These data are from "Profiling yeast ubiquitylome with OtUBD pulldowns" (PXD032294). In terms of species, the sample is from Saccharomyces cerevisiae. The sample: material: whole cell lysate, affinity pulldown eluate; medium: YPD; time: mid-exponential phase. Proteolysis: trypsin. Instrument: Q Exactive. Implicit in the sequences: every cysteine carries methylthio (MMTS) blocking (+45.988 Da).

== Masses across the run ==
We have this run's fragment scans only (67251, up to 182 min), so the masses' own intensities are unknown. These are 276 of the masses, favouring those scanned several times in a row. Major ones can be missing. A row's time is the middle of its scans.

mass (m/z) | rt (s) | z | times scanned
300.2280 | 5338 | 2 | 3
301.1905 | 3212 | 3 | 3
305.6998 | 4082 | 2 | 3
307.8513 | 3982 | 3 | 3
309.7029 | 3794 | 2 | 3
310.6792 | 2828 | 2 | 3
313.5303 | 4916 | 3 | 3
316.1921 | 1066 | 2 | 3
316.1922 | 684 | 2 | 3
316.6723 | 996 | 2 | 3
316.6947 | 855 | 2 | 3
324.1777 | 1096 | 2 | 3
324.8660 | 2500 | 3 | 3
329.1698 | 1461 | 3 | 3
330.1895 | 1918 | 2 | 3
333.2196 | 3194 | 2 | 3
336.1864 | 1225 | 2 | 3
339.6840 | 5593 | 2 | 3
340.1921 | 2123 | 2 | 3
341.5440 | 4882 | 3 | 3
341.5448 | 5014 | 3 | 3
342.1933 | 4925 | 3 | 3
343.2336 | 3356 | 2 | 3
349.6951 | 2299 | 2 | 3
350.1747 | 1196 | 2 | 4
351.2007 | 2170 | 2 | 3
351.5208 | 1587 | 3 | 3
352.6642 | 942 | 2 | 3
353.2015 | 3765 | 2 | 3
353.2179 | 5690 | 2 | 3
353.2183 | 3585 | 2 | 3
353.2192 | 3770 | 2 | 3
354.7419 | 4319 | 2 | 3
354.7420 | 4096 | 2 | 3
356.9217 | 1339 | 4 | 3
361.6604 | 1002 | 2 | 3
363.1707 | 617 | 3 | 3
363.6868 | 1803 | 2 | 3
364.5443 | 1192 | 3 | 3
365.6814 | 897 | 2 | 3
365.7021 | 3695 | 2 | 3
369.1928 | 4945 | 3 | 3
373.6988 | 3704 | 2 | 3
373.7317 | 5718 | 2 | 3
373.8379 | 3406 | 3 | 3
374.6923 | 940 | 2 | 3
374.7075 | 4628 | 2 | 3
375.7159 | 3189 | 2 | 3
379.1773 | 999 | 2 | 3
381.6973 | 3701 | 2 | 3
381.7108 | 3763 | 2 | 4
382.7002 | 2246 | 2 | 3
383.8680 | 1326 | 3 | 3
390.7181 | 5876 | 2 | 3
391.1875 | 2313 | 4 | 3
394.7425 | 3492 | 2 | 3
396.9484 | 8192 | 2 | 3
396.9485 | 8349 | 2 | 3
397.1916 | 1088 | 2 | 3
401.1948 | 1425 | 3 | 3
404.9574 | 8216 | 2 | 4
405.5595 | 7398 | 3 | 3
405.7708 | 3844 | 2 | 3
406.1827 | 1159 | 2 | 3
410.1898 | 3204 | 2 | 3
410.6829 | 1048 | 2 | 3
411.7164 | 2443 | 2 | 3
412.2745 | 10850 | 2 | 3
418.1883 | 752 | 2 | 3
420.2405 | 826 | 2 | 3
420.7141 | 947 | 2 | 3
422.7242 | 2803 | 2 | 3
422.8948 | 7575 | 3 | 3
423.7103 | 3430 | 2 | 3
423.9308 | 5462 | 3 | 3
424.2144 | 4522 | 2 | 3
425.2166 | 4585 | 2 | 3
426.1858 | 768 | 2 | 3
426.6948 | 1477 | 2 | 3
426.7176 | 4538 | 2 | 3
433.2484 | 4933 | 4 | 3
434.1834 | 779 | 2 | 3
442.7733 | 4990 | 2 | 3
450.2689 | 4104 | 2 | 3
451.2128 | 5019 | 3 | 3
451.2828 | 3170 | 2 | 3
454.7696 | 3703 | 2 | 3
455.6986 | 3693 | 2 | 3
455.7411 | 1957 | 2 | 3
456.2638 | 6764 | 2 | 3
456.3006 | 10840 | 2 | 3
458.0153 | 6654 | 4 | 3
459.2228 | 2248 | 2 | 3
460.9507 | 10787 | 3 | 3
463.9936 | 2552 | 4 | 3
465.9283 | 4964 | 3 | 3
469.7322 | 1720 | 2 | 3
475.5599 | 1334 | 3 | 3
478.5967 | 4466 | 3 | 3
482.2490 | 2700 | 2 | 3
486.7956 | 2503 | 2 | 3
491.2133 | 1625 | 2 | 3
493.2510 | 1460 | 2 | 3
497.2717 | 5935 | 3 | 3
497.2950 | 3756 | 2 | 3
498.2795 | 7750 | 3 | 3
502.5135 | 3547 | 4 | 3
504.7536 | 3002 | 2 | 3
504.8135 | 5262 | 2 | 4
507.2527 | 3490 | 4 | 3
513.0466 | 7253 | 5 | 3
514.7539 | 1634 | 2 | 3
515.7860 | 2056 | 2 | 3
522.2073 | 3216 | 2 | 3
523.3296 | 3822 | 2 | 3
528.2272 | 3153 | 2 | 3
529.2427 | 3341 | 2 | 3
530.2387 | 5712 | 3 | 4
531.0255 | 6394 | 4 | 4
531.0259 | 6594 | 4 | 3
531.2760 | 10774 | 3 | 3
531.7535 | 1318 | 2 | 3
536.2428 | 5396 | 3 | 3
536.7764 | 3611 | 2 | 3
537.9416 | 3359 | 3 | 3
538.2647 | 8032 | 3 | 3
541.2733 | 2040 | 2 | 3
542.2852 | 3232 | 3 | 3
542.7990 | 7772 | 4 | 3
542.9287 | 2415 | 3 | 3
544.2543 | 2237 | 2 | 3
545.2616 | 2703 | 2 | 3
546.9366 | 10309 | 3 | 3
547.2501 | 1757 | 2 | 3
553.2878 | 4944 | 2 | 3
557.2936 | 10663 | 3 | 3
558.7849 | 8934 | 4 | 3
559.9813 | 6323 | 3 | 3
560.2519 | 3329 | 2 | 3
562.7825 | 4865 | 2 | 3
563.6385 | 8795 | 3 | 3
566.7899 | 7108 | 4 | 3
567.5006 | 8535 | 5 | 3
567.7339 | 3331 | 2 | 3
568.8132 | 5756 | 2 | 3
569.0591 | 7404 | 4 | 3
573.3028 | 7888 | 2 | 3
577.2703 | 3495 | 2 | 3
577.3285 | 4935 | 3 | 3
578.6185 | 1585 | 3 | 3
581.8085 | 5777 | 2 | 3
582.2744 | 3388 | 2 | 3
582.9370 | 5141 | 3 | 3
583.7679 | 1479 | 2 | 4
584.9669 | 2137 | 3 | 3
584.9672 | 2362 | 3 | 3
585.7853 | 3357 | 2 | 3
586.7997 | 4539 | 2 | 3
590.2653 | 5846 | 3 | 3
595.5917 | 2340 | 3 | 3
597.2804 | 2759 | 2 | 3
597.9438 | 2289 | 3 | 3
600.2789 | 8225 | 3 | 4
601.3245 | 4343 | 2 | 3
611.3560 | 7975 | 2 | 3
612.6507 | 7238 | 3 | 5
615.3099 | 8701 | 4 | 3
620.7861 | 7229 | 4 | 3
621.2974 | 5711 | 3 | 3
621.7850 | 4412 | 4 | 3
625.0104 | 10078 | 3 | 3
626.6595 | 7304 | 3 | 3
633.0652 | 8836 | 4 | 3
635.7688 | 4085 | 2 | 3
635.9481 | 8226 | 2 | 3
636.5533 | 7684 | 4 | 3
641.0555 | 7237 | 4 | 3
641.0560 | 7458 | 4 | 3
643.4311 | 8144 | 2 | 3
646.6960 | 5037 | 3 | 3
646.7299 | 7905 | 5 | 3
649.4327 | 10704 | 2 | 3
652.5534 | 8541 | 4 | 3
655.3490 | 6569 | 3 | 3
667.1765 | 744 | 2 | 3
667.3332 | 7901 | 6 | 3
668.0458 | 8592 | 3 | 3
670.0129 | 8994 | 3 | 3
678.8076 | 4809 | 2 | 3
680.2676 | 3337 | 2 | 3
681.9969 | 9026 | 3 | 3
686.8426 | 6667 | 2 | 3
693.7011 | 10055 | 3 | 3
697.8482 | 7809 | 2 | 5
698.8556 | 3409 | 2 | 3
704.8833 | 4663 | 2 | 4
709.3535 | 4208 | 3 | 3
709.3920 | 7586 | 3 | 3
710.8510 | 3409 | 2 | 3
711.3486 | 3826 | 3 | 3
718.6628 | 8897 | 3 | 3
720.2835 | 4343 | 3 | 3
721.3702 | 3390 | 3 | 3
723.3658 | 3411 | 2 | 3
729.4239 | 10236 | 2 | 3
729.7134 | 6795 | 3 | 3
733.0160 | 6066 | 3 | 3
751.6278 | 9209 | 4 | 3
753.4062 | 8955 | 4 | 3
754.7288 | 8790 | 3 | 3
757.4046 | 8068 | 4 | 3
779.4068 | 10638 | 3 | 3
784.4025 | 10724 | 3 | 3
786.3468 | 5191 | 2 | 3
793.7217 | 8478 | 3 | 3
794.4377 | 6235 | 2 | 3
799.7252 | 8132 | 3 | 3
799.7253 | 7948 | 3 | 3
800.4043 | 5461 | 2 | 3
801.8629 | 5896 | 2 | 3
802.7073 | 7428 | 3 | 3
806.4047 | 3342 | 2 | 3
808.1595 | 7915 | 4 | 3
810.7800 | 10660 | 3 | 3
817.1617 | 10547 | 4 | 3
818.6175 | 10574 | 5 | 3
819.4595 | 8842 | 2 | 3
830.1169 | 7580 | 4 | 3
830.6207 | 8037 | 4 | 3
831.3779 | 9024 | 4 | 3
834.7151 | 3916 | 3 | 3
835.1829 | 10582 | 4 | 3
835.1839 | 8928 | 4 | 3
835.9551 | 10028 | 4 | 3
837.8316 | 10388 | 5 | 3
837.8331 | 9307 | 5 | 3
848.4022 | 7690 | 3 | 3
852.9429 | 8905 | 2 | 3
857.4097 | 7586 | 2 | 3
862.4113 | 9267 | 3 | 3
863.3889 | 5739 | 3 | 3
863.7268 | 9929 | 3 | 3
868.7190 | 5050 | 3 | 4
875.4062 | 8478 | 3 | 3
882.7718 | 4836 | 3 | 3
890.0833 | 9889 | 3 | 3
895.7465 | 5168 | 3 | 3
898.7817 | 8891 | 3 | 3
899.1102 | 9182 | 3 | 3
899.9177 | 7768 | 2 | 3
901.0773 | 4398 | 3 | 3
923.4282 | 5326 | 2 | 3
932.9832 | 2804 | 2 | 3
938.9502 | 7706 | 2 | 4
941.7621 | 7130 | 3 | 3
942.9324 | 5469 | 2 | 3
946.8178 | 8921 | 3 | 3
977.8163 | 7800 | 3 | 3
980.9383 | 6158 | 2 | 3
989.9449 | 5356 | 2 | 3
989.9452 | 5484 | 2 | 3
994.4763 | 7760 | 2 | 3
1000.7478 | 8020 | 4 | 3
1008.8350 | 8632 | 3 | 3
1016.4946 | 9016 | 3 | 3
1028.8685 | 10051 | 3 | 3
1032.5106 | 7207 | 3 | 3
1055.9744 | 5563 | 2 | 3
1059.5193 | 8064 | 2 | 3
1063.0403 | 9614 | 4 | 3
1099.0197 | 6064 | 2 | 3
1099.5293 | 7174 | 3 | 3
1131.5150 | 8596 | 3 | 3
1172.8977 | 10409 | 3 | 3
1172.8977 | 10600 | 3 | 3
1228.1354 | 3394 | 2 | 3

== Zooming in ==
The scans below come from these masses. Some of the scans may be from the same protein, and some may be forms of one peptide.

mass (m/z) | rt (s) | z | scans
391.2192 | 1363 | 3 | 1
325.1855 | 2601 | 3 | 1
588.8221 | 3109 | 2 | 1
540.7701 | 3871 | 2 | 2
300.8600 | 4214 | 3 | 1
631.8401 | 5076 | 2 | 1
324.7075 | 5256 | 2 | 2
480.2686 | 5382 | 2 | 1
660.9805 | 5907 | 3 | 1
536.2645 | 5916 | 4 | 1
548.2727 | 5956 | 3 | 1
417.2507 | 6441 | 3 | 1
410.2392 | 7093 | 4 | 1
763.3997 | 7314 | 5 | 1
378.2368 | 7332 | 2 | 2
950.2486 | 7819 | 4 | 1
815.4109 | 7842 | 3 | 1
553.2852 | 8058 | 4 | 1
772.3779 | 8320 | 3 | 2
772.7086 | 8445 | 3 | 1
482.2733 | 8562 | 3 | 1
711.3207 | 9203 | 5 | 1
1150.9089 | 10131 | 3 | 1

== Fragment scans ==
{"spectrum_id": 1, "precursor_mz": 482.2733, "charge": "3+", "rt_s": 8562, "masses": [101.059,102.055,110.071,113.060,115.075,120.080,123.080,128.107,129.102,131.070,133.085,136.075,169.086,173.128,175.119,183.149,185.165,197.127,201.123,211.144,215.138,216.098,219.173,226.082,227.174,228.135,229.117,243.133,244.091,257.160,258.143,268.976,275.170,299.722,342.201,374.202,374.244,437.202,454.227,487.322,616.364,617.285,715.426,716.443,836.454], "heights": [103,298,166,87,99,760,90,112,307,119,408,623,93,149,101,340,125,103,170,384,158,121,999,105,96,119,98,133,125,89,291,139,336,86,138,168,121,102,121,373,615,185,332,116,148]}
Annotation: y2 275.170 | y4 487.322 | y5 616.364 | y6 715.426 | b2 244.091 | b4 454.227 | b5 617.285 | y1-H2O 129.102 | y2-H2O 257.160 | y2-NH3 258.143 | b2-H2O 226.082 | b4-NH3 437.202 | a2 216.098 | internal-LVE 342.201 | Imm-E 102.055 | Imm-Y 136.075
Possible peptides: {"NEPLYLVELVQK": 0.99}
From: Signal peptidase complex subunit 2 (SPC2, Q04969)

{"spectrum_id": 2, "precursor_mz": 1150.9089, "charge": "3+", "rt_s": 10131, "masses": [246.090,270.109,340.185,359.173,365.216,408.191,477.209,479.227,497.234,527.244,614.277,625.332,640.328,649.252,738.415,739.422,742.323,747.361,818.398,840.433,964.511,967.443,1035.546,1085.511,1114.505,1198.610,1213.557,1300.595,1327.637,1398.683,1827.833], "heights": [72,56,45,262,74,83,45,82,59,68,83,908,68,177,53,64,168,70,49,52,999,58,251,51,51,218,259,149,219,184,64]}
Annotation: y3 365.216 | y5 625.332 | y6 738.415 | y8 964.511 | y9 1035.546 | y10 1198.610 | y11 1327.637 | y12 1398.683 | b2 246.090 | b3 359.173 | b6 742.323 | b9 967.443 | b10 1114.505 | b11 1213.557 | b12 1300.595 | internal-PGD 270.109 | internal-PEI 340.185 | internal-MIY 408.191 | internal-PYFA 479.227 | internal-IYGY 497.234 | internal-PGDSVA 527.244
Possible peptides: {"NMIYGYGPAFVSPGDSVAIIAEYAPEIPYFAK": 0.90}
From: Phosphoglucomutase 1 (PGM1, P33401)

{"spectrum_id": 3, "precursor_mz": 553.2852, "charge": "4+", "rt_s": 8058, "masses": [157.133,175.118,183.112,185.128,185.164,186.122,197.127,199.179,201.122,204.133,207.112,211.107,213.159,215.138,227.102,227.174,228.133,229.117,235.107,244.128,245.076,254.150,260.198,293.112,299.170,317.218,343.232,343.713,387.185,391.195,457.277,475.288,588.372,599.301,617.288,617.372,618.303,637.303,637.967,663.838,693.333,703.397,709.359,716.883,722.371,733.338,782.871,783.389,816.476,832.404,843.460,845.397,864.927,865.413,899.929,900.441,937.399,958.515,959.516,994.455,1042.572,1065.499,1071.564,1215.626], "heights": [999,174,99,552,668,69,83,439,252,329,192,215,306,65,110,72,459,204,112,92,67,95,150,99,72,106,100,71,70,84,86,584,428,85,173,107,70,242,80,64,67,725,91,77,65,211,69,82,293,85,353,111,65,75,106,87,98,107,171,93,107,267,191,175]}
Annotation: y2 260.198 | y6 693.333 | y8 937.399 | y9 1065.499 | y13^2+ 782.871 | y15^2+ 899.929 | b2 185.128 | y12-H2O^2+ 709.359 | a2 157.133
Possible peptides: {"ALVQAYEELKKDECGNLLK": 0.90}
From: N-terminal acetyltransferase B complex subunit MDM20 (MDM20, Q12387)

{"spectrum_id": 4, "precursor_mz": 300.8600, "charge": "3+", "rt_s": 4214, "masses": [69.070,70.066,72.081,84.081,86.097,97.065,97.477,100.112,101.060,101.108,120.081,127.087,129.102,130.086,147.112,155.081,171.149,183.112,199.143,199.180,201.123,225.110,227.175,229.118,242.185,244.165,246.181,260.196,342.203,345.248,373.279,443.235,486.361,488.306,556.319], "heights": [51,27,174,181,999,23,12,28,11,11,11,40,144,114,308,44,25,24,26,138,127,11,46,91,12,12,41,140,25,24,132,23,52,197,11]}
Annotation: y1 147.112 | y2 246.181 | y3 345.248 | b4 443.235 | b5 556.319 | y1-H2O 129.102 | y1-NH3 130.086 | a1 101.108 | internal-VV-CO 171.149 | internal-VV 199.143 | Imm-V 72.081 | Imm-K-NH3 84.081 | Imm-L/I 86.097
Possible peptides: {"KWAGLVVK": 0.98}
From: Calcium-transporting ATPase 2 (PMC1, P38929)

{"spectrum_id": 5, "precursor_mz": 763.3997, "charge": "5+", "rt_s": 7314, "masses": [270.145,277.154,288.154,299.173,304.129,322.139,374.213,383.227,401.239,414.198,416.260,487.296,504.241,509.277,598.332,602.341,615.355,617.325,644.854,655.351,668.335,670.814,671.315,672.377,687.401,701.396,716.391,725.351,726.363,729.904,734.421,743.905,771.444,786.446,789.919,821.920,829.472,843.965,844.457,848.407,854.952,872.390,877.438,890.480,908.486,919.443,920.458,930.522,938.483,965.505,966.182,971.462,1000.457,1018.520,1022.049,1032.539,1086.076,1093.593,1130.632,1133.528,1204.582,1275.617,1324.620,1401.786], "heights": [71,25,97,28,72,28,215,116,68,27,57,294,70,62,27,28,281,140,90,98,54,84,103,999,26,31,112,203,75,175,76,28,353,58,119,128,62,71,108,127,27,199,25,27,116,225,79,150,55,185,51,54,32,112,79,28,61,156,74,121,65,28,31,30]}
Annotation: y3 374.213 | y4 487.296 | y5 615.355 | y6 672.377 | y7 771.444 | y15^2+ 821.920 | b3 288.154 | b4 401.239 | b10^2+ 509.277 | b11 1130.632 | b13^2+ 644.854 | b14 1401.786 | b14^2+ 701.396 | b15^2+ 729.904 | b16^2+ 786.446 | b17^2+ 843.965 | b18^2+ 908.486 | b19^2+ 965.505 | b20^2+ 1022.049 | b21^2+ 1086.076 | y5-NH3 598.332 | y6-NH3 655.351 | y12-NH3 1275.617 | y15-CH4SO^2+ 789.919 | y16-NH3^2+ 877.438 | b3-H2O 270.145 | b4-H2O 383.227 | internal-GQL 299.173 | internal-PRPTSE 668.335
Possible peptides: {"SLSLIAAHSHITGLGLDENLQPRPTSEGM(+15.99)VGQLQAR": 0.99}
From: RuvB-like protein 2 (RVB2, Q12464)

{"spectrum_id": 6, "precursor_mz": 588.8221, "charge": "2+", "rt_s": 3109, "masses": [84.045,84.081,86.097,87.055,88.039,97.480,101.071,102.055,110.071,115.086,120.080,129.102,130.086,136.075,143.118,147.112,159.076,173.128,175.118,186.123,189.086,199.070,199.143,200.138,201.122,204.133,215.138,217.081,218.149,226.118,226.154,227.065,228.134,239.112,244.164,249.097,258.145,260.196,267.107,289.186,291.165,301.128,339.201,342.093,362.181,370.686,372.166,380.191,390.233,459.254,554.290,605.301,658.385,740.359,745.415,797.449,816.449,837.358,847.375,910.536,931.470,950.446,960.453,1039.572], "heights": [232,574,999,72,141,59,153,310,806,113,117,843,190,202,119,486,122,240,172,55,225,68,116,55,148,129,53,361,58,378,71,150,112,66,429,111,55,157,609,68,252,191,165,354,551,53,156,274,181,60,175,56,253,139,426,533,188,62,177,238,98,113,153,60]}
Annotation: y1 147.112 | y2 244.164 | y4 459.254 | y7 797.449 | y8 910.536 | y9 1039.572 | b2 267.107 | b3 380.191 | b5 605.301 | y1-H2O 129.102 | y1-NH3 130.086 | y2-H2O 226.154 | b2-H2O 249.097 | b3-H2O 362.181 | a2 239.112 | internal-IPQ 339.201 | internal-PQISQ 554.290 | Imm-E-H2O 84.045 | Imm-K-NH3 84.081 | Imm-L/I 86.097 | Imm-Q 101.071 | Imm-E 102.055 | Imm-H 110.071
Possible peptides: {"HEIPQISQPK": 0.99}
From: Dilute domain-containing protein YPR089W (YPR089W, O13585)

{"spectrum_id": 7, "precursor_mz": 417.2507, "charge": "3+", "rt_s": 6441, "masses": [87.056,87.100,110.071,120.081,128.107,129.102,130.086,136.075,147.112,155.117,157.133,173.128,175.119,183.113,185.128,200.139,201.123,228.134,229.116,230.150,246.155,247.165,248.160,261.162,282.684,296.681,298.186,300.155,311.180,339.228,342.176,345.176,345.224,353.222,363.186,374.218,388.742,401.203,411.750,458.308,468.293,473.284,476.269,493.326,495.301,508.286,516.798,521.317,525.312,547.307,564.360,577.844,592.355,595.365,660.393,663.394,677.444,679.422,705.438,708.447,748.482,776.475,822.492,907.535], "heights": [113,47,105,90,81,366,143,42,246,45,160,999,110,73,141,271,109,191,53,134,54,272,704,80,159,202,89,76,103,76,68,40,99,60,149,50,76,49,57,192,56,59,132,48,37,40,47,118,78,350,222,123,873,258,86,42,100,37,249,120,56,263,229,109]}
Annotation: y1 175.119 | y2 246.155 | y3 345.224 | y4 458.308 | y5 595.365 | y5^2+ 298.186 | y6 708.447 | y7 822.492 | y7^2+ 411.750 | y8^2+ 468.293 | y9^2+ 525.312 | b2 201.123 | y9-NH3^2+ 516.798 | b2-H2O 183.113 | a2 173.128 | internal-NLN 342.176 | Imm-N 87.056 | Imm-H 110.071
Possible peptides: {"SINLNLHLVAR": 0.99}
From: UPF0674 endoplasmic reticulum membrane protein YNR021W (YNR021W, P53723)

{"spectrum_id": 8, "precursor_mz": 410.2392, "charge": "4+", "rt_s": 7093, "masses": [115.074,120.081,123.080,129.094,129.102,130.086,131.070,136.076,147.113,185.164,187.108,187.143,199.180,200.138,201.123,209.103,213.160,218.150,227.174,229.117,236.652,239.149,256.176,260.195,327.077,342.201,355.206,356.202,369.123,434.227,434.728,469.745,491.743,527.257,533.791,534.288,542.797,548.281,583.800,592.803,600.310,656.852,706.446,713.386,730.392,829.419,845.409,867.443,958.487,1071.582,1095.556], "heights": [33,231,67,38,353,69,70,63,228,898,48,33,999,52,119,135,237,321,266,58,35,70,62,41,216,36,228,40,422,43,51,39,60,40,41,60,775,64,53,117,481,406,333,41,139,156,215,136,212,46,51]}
Annotation: y1 147.113 | y2 218.150 | y3 355.206 | y7 829.419 | y9^2+ 542.797 | y10^2+ 600.310 | y11^2+ 656.852 | b2 213.160 | y1-H2O 129.102 | y1-NH3 130.086 | y2-H2O 200.138 | y2-NH3 201.123 | y9-H2O^2+ 533.791 | y9-NH3^2+ 534.288 | a2 185.164 | internal-LL-CO 199.180 | internal-HA 209.103 | internal-LL 227.174 | internal-LD 229.117 | internal-VR 256.176 | internal-LLD 342.201 | Imm-F 120.081
Possible peptides: {"VLLLDVRPFTEHAK": 0.99}
From: Tyrosine-protein phosphatase 3 (PTP3, P40048)

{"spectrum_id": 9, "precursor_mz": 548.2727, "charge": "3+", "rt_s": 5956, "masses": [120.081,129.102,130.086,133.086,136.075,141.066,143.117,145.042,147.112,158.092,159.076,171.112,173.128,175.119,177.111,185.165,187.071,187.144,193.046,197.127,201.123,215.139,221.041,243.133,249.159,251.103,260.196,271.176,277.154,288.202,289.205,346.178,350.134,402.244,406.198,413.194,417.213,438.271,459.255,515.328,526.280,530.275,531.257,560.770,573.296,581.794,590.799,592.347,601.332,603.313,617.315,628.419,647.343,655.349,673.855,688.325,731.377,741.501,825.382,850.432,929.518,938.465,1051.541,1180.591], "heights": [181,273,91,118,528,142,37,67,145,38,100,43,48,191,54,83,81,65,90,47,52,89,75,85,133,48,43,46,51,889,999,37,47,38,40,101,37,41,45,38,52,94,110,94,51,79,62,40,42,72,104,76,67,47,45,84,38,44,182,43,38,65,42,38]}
Annotation: y1 147.112 | y5 459.255 | y6 573.296 | y7 688.325 | y8 825.382 | y8^2+ 413.194 | y9 938.465 | y10 1051.541 | y10^2+ 526.280 | y11 1180.591 | y11^2+ 590.799 | y12^2+ 647.343 | b2 187.071 | b3 350.134 | y1-H2O 129.102 | y1-NH3 130.086 | y2-NH3 201.123 | y11-H2O^2+ 581.794 | a2 159.076 | internal-YIE 406.198 | Imm-Y 136.075
Possible peptides: {"ADYIELLHDNPSGAK": 0.99}
From: Dilute domain-containing protein YPR089W (YPR089W, O13585)

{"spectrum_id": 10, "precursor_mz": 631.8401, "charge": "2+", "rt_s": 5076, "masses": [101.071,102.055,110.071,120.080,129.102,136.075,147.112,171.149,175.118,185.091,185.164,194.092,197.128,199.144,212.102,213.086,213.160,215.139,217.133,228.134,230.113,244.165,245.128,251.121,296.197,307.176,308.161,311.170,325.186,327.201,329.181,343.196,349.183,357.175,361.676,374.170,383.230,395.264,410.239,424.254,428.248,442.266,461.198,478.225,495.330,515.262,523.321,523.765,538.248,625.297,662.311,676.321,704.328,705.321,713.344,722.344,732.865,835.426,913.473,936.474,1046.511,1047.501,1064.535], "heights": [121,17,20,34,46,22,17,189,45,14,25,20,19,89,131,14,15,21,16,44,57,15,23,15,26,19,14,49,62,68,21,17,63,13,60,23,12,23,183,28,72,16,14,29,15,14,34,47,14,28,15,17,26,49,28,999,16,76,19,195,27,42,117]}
Annotation: y1 175.118 | y3 349.183 | y4 478.225 | y5 625.297 | y6 722.344 | y6^2+ 361.676 | y7 835.426 | y8 936.474 | y9 1064.535 | b2 199.144 | b3 327.201 | b4 428.248 | y4-NH3 461.198 | y6-H2O 704.328 | y6-NH3 705.321 | y9-NH3 1047.501 | y9-H2O^2+ 523.765 | b4-H2O 410.239 | b5-H2O 523.321 | a2 171.149 | internal-TI-H2O 197.128 | internal-QT-H2O 212.102 | internal-TI 215.139 | internal-PF-CO 217.133 | internal-VQ 228.134 | internal-QT 230.113 | internal-PF 245.128 | internal-VQT-H2O 311.170 | internal-QTI-H2O 325.186 | internal-VQT 329.181 | internal-QTI 343.196 | internal-PFE 374.170 | internal-VQTI 442.266 | Imm-Q 101.071 | Imm-E 102.055 | Imm-F 120.080
Possible peptides: {"VVQTIPFESSR": 0.99}
From: Calcium-transporting ATPase 2 (PMC1, P38929)

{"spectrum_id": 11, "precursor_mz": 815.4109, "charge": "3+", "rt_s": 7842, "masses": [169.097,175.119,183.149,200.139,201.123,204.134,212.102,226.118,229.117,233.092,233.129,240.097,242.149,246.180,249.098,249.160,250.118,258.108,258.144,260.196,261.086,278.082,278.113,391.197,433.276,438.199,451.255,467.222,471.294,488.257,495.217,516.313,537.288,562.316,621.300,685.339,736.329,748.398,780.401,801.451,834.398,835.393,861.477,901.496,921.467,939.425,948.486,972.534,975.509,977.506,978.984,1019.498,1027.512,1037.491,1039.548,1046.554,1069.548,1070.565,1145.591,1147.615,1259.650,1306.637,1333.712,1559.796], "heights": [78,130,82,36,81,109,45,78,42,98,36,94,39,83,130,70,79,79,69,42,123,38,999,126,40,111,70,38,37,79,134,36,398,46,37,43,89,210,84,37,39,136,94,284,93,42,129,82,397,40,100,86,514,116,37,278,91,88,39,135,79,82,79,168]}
Annotation: y4 433.276 | y5 562.316 | y6 748.398 | y7 861.477 | y9 1046.554 | y10 1147.615 | y12 1333.712 | y14 1559.796 | y14^2+ 780.401 | y18^2+ 921.467 | y19^2+ 978.984 | y20^2+ 1027.512 | y20^3+ 685.339 | b2 278.113 | b3 391.197 | b4 488.257 | b2-NH3 261.086 | a2 250.118 | internal-PA 169.097 | internal-VT 201.123 | internal-GGP 212.102 | internal-GPA 226.118 | internal-PN(+0.98)GGPA 495.217
Possible peptides: {"YNLPN(+0.98)GGPAPESVTNAIWEASKK": 0.90}
From: Phosphoglucomutase 1 (PGM1, P33401)

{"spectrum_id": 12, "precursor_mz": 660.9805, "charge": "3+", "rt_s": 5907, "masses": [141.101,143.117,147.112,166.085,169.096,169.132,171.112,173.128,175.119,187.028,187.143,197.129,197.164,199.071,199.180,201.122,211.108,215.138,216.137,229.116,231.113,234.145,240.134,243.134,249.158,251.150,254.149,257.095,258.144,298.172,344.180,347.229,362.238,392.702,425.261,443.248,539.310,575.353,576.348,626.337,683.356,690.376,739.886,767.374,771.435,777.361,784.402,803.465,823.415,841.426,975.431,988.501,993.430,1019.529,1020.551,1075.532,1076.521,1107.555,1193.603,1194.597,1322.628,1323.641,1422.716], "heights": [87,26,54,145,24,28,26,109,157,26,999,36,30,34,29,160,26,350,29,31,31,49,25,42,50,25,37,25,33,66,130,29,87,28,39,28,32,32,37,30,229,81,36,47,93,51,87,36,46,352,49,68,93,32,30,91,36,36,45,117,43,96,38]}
Annotation: y1 175.119 | y3 425.261 | y4 539.310 | y5 626.337 | y6 683.356 | y7 784.402 | y7^2+ 392.702 | y8 841.426 | y9 988.501 | y10 1075.532 | b7 777.361 | b9 993.430 | y7-NH3 767.374 | y8-H2O 823.415 | b9-H2O 975.431
Possible peptides: {"KLSICGEESFGTGSNHIR": 0.99}
From: Phosphoglucomutase 1 (PGM1, P33401)
Another precursor seems to contribute: TITLEVESSDTIDNVKSK [z=3] - y1 147.112 | b2 215.138 | y2 234.145 | y3 362.238 | y5 575.353 | y6 690.376 | y7 803.465 | y9 1019.529 | y11 1193.603

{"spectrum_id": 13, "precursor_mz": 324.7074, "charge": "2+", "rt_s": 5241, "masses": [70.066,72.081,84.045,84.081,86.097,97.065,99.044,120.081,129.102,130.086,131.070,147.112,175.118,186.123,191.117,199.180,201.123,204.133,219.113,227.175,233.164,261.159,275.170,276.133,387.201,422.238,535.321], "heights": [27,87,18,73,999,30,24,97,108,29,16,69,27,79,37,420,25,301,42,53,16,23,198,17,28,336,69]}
Annotation: no assignments
Possible peptides: no peptide assigned

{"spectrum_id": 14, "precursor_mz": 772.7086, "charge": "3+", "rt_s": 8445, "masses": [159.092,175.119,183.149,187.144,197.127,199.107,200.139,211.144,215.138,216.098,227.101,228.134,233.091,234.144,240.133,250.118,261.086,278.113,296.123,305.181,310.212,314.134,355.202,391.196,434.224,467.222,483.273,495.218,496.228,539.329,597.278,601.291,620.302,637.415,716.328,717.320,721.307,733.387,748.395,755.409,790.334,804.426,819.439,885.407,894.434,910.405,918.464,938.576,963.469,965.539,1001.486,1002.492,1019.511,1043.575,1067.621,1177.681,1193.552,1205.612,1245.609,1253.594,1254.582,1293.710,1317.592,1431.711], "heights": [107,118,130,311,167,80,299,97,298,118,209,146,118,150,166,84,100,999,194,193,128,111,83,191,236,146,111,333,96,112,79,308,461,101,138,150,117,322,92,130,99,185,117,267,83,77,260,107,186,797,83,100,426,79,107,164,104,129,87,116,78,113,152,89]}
Relative to scan 11, the neutral mass is about 128.11 Da lighter. The peaks in common include that scan's b2 and b3. Moved by the same mass: scan 11's y6 to 620.302 (y5 here), y7 to 733.387 (y6 here), y9 to 918.464 (y8 here), y10 to 1019.511 (y9 here), y12 to 1205.612 (y11 here).
Annotation: y2 234.144 | y3 305.181 | y4 434.224 | y5 620.302 | y6 733.387 | y7 804.426 | y8 918.464 | y9 1019.511 | y11 1205.612 | y13 1431.711 | y19^2+ 963.469 | b2 278.113 | b3 391.196 | b7 717.320 | b9 885.407 | y9-NH3 1002.492 | b2-NH3 261.086 | a2 250.118 | internal-LP-CO 183.149 | internal-PE-CO 199.107 | internal-NL-CO 200.139 | internal-LP 211.144 | internal-TN 216.098 | internal-PE 227.101 | internal-NL 228.134 | internal-PES-H2O 296.123 | internal-PES 314.134 | internal-PN(+0.98)GGPA 495.218 | Imm-W 159.092
Possible peptides: {"YNLPN(+0.98)GGPAPESVTNAIWEASK": 0.95}
From: Phosphoglucomutase 1 (PGM1, P33401)

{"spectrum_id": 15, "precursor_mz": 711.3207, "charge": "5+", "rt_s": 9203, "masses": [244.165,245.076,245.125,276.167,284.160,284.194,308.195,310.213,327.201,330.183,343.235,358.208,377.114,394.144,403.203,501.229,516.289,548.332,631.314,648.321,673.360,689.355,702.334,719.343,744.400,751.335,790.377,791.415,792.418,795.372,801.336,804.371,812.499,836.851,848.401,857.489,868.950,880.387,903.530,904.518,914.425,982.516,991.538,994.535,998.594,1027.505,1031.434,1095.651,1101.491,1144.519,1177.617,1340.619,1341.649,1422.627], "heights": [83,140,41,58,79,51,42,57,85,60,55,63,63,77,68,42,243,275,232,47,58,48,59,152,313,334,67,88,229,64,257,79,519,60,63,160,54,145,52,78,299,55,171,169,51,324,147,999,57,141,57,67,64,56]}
Annotation: y3 403.203 | y4 516.289 | y5 631.314 | y6 744.400 | y7 857.489 | y8 994.535 | y12^2+ 751.335 | y12^3+ 501.229 | y15^2+ 880.387 | b2 245.076 | b14^2+ 804.371 | y11-CH4SO 1340.619 | y12-CH4SO^2+ 719.343 | b14-H2O^2+ 795.372
Possible peptides: {"EDFKKPQVGVGSCWWSGNPCNM(+15.99)HLLDLNNR": 0.90}
From: Dihydroxy-acid dehydratase, mitochondrial (ILV3, P39522)

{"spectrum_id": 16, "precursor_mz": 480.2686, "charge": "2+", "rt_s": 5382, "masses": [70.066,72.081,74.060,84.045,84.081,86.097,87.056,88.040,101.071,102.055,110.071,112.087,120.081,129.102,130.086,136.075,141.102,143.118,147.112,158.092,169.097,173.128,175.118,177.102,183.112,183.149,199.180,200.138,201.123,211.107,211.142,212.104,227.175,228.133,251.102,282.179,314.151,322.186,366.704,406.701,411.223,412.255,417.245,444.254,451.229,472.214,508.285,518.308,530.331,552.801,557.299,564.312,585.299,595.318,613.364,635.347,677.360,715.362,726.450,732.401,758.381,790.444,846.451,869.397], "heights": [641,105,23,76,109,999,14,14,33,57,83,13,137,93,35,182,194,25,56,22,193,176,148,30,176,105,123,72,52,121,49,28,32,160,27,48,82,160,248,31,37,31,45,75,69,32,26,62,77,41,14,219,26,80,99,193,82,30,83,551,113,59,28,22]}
Annotation: y1 175.118 | y2 322.186 | y3 451.229 | y4 564.312 | y5 635.347 | y6 732.401 | y6^2+ 366.704 | y7 846.451 | b2 228.133 | y1-NH3 158.092 | b2-NH3 211.107 | a2 200.138 | internal-PA-CO 141.102 | internal-PA 169.097 | internal-NP 212.104 | internal-PAL 282.179 | internal-PALE 411.223 | Imm-P 70.066 | Imm-E-H2O 84.045 | Imm-L/I 86.097 | Imm-N 87.056 | Imm-E 102.055 | Imm-R-NH3 112.087 | Imm-F 120.081
Possible peptides: {"LNPALEFR": 0.99}
From: Ferulic acid decarboxylase 1 (FDC1, Q03034)

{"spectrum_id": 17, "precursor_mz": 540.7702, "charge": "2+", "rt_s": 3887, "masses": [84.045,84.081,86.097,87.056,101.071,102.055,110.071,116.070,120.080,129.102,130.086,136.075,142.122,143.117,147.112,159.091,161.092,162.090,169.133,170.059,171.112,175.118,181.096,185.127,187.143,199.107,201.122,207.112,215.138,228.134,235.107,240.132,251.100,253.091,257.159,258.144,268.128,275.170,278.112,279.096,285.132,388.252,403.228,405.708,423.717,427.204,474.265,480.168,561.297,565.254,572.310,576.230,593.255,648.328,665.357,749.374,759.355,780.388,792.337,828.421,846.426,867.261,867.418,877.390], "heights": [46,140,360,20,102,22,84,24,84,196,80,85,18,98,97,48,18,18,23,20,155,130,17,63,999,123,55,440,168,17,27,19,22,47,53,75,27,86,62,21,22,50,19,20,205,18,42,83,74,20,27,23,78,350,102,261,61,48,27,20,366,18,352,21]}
Annotation: y1 175.118 | y3 403.228 | y4 474.265 | y5 561.297 | y6 648.328 | y7 749.374 | y8 846.426 | y8^2+ 423.717 | b2 235.107 | y8-H2O 828.421 | a2 207.112 | Imm-L/I 86.097 | Imm-F 120.080
Possible peptides: {"SFPTSSAIDR": 0.99}
From: Phosphoglucomutase 1 (PGM1, P33401)

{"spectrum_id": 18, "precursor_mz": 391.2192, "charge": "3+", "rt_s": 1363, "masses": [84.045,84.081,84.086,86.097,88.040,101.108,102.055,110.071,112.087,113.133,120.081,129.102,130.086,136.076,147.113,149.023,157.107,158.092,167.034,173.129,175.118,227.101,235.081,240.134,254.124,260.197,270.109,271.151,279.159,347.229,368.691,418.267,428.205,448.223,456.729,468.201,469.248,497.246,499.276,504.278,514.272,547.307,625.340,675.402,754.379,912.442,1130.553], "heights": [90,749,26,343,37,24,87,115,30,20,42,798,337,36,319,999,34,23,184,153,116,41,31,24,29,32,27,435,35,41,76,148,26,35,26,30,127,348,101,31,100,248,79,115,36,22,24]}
Annotation: y1 147.113 | y2 260.197 | y3 347.229 | y4 418.267 | y5 547.307 | y6 675.402 | b2 271.151 | b4 497.246 | b5 625.340 | b6 754.379 | b8 912.442 | b8^2+ 456.729 | y1-H2O 129.102 | y1-NH3 130.086 | b2-NH3 254.124 | b6-H2O^2+ 368.691 | a4 469.248 | internal-PE 227.101 | Imm-E-H2O 84.045 | Imm-K-NH3 84.081 | Imm-L/I 86.097 | Imm-K 101.108 | Imm-E 102.055 | Imm-R-NH3 112.087
Possible peptides: {"RNPEKEASIK": 0.99}
From: Phosphoglucomutase 1 (PGM1, P33401)

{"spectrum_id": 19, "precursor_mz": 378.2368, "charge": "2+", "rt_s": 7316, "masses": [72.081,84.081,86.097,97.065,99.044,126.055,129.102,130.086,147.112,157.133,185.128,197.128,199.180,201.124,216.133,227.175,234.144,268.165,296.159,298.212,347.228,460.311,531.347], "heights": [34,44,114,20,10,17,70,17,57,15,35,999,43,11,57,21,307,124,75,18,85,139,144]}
Annotation: no assignments
Possible peptides: unidentified

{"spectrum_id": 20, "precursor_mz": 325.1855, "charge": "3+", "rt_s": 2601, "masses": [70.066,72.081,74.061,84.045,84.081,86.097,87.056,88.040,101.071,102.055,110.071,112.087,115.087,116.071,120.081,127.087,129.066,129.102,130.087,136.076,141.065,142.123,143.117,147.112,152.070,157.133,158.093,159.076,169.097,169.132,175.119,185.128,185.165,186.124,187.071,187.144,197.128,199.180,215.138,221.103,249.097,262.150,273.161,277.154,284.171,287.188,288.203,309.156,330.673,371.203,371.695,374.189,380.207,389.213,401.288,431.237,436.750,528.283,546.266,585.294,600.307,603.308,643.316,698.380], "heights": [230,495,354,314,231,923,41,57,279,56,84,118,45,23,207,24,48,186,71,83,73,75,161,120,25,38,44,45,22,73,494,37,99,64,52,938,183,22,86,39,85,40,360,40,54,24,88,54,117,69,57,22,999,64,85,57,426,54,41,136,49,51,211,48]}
Annotation: y1 175.119 | y3 389.213 | y4^2+ 273.161 | y5^2+ 330.673 | y6^2+ 380.207 | y7^2+ 436.750 | b2 215.138 | y1-NH3 158.093 | y3-H2O 371.203 | y4-NH3 528.283 | y5-NH3 643.316 | y6-NH3^2+ 371.695 | b2-H2O 197.128 | a1 74.061 | a2 187.144 | Imm-V 72.081 | Imm-L/I 86.097 | Imm-D 88.040 | Imm-R-NH3 112.087
Possible peptides: {"TLVDRVDR": 0.99}
From: Phosphoglucomutase 1 (PGM1, P33401)

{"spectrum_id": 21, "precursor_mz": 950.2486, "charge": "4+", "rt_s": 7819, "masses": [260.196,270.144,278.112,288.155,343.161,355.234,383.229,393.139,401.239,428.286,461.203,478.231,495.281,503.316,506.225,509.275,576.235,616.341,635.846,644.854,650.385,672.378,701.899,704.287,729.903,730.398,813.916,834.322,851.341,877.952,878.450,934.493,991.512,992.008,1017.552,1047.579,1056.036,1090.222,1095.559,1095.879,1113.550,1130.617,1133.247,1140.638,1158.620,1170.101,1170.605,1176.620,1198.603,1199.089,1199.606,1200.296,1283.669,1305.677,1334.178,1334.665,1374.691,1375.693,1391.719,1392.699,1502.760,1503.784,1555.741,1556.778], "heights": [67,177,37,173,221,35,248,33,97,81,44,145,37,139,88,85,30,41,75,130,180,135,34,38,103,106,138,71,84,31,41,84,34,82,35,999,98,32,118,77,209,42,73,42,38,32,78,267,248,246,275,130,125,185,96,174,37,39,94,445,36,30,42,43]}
Annotation: y6 672.378 | y15^2+ 813.916 | y16^2+ 877.952 | y17^2+ 934.493 | y18^2+ 991.512 | y19^2+ 1056.036 | y20^2+ 1113.550 | y21^2+ 1170.101 | y22^2+ 1198.603 | y24^2+ 1283.669 | y25^2+ 1334.178 | y28^2+ 1502.760 | y33^3+ 1170.605 | y34^3+ 1199.606 | b3 288.155 | b4 401.239 | b10 1017.552 | b10^2+ 509.275 | b11 1130.617 | b12^2+ 616.341 | b13^2+ 644.854 | b15^2+ 729.903 | b3-H2O 270.144 | b4-H2O 383.229 | b13-H2O^2+ 635.846 | y16^2+ iso1 878.450 | y18^2+ iso1 992.008
Possible peptides: {"SLSLIAAHSHITGLGLDENLQPRPTSEGMVGQLQAR isolated at M+1": 0.90}
From: RuvB-like protein 2 (RVB2, Q12464)

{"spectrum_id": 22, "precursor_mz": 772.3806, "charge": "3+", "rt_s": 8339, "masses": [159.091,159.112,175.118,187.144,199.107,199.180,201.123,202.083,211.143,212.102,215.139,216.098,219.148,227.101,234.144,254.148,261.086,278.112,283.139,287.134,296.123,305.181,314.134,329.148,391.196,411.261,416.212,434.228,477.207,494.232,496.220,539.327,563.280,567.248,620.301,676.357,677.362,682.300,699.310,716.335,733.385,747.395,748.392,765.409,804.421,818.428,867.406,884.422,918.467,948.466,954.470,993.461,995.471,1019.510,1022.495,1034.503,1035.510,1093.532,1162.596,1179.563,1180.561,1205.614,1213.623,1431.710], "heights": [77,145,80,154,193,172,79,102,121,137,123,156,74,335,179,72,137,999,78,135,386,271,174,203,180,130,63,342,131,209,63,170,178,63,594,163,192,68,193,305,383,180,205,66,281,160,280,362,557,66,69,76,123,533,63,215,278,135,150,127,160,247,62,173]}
Relative to scan 14, the neutral mass is about 0.98 Da lighter. Shared peaks include that scan's y4, y5, y6, y7, y8, y9, y11 and y13. Shifted by that mass: that scan's b7 to 716.335, b9 to 884.422.
Annotation: y2 234.144 | y3 305.181 | y4 434.228 | y5 620.301 | y6 733.385 | y7 804.421 | y8 918.467 | y9 1019.510 | y11 1205.614 | y13 1431.710 | b2 278.112 | b3 391.196 | b7 716.335 | b9 884.422 | y4-H2O 416.212 | b2-NH3 261.086 | b7-NH3 699.310 | b9-NH3 867.406 | internal-PE-CO 199.107 | internal-VT 201.123 | internal-LP 211.143 | internal-PN 212.102 | internal-TN 216.098 | internal-PE 227.101 | internal-GGPA 283.139 | internal-TNA 287.134 | internal-PES-H2O 296.123 | internal-PES 314.134 | internal-PNGGPA 494.232 | Imm-W 159.091
Possible peptides: {"YNLPNGGPAPESVTNAIWEASK": 0.99}
From: Phosphoglucomutase 1 (PGM1, P33401)

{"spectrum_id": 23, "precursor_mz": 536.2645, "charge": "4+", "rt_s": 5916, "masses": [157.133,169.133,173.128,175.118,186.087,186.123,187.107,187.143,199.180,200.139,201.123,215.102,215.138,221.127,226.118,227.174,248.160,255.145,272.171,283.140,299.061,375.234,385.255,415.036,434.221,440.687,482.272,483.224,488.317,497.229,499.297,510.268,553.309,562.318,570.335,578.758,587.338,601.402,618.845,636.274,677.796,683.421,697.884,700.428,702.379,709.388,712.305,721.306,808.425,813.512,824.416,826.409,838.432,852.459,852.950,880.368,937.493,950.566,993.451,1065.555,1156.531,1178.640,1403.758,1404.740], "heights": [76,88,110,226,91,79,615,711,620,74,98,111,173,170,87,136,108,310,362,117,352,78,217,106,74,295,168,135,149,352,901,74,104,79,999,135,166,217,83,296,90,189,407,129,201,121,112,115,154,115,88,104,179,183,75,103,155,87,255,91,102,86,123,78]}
Annotation: y1 175.118 | y2 272.171 | y3 385.255 | y4 499.297 | y5 570.335 | y6 683.421 | b7 880.368 | b7^2+ 440.687 | b8 993.451 | b8^2+ 497.229 | b9^2+ 578.758 | b10^2+ 636.274 | y2-NH3 255.145 | y4-NH3 482.272 | y5-NH3 553.309 | b11-H2O^2+ 677.796 | b12-H2O^2+ 721.306 | a2 221.127 | internal-SL-CO 173.128 | internal-AN 186.087 | internal-SL 201.123
Possible peptides: {"TFHEHNNLYDTSLANLPR": 0.99}
From: N-terminal acetyltransferase B complex subunit MDM20 (MDM20, Q12387)

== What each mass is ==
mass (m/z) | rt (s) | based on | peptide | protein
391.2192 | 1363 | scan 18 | RNPEKEASIK | PGM1
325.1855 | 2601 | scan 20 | TLVDRVDR | PGM1
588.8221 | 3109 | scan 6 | HEIPQISQPK | YPR089W
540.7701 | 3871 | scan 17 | SFPTSSAIDR | PGM1
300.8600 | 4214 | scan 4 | KWAGLVVK | PMC1
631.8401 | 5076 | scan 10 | VVQTIPFESSR | PMC1
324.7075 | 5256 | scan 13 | unknown | -
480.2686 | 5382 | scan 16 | LNPALEFR | FDC1
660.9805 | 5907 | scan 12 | KLSICGEESFGTGSNHIR | PGM1
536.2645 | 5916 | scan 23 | TFHEHNNLYDTSLANLPR | MDM20
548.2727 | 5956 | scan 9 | ADYIELLHDNPSGAK | YPR089W
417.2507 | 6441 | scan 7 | SINLNLHLVAR | YNR021W
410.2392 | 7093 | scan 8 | VLLLDVRPFTEHAK | PTP3
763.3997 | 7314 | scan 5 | SLSLIAAHSHITGLGLDENLQPRPTSEGM(+15.99)VGQLQAR | RVB2
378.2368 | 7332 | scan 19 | unknown | -
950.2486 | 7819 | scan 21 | SLSLIAAHSHITGLGLDENLQPRPTSEGMVGQLQAR isolated at M+1 | RVB2
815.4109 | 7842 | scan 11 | YNLPN(+0.98)GGPAPESVTNAIWEASKK | PGM1
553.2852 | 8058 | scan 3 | ALVQAYEELKKDECGNLLK | MDM20
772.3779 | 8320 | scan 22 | YNLPNGGPAPESVTNAIWEASK | PGM1
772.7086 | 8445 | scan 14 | YNLPN(+0.98)GGPAPESVTNAIWEASK | PGM1
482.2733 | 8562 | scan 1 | NEPLYLVELVQK | SPC2
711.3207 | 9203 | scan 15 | EDFKKPQVGVGSCWWSGNPCNM(+15.99)HLLDLNNR | ILV3
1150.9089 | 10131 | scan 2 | NMIYGYGPAFVSPGDSVAIIAEYAPEIPYFAK | PGM1

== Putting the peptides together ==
- Scans 2, 11, 12, 14, 17, 18, 20 and 22: 7 peptides of Phosphoglucomutase 1 (PGM1, P33401). These scans cover residues 134-156, 274-281, 297-328, 337-346, 373-390 and 411-420 of its 570 residues.
- Scans 3 and 23: 2 peptides of N-terminal acetyltransferase B complex subunit MDM20 (MDM20, Q12387). These scans cover residues 498-515 and 752-770 of its 796 residues.
- Scans 4 and 10: 2 peptides of Calcium-transporting ATPase 2 (PMC1, P38929). These scans cover residues 609-627 of its 1173 residues.
- Scans 6 and 9: 2 peptides of Dilute domain-containing protein YPR089W (YPR089W, O13585). These scans cover residues 98-112 and 189-198 of its 888 residues.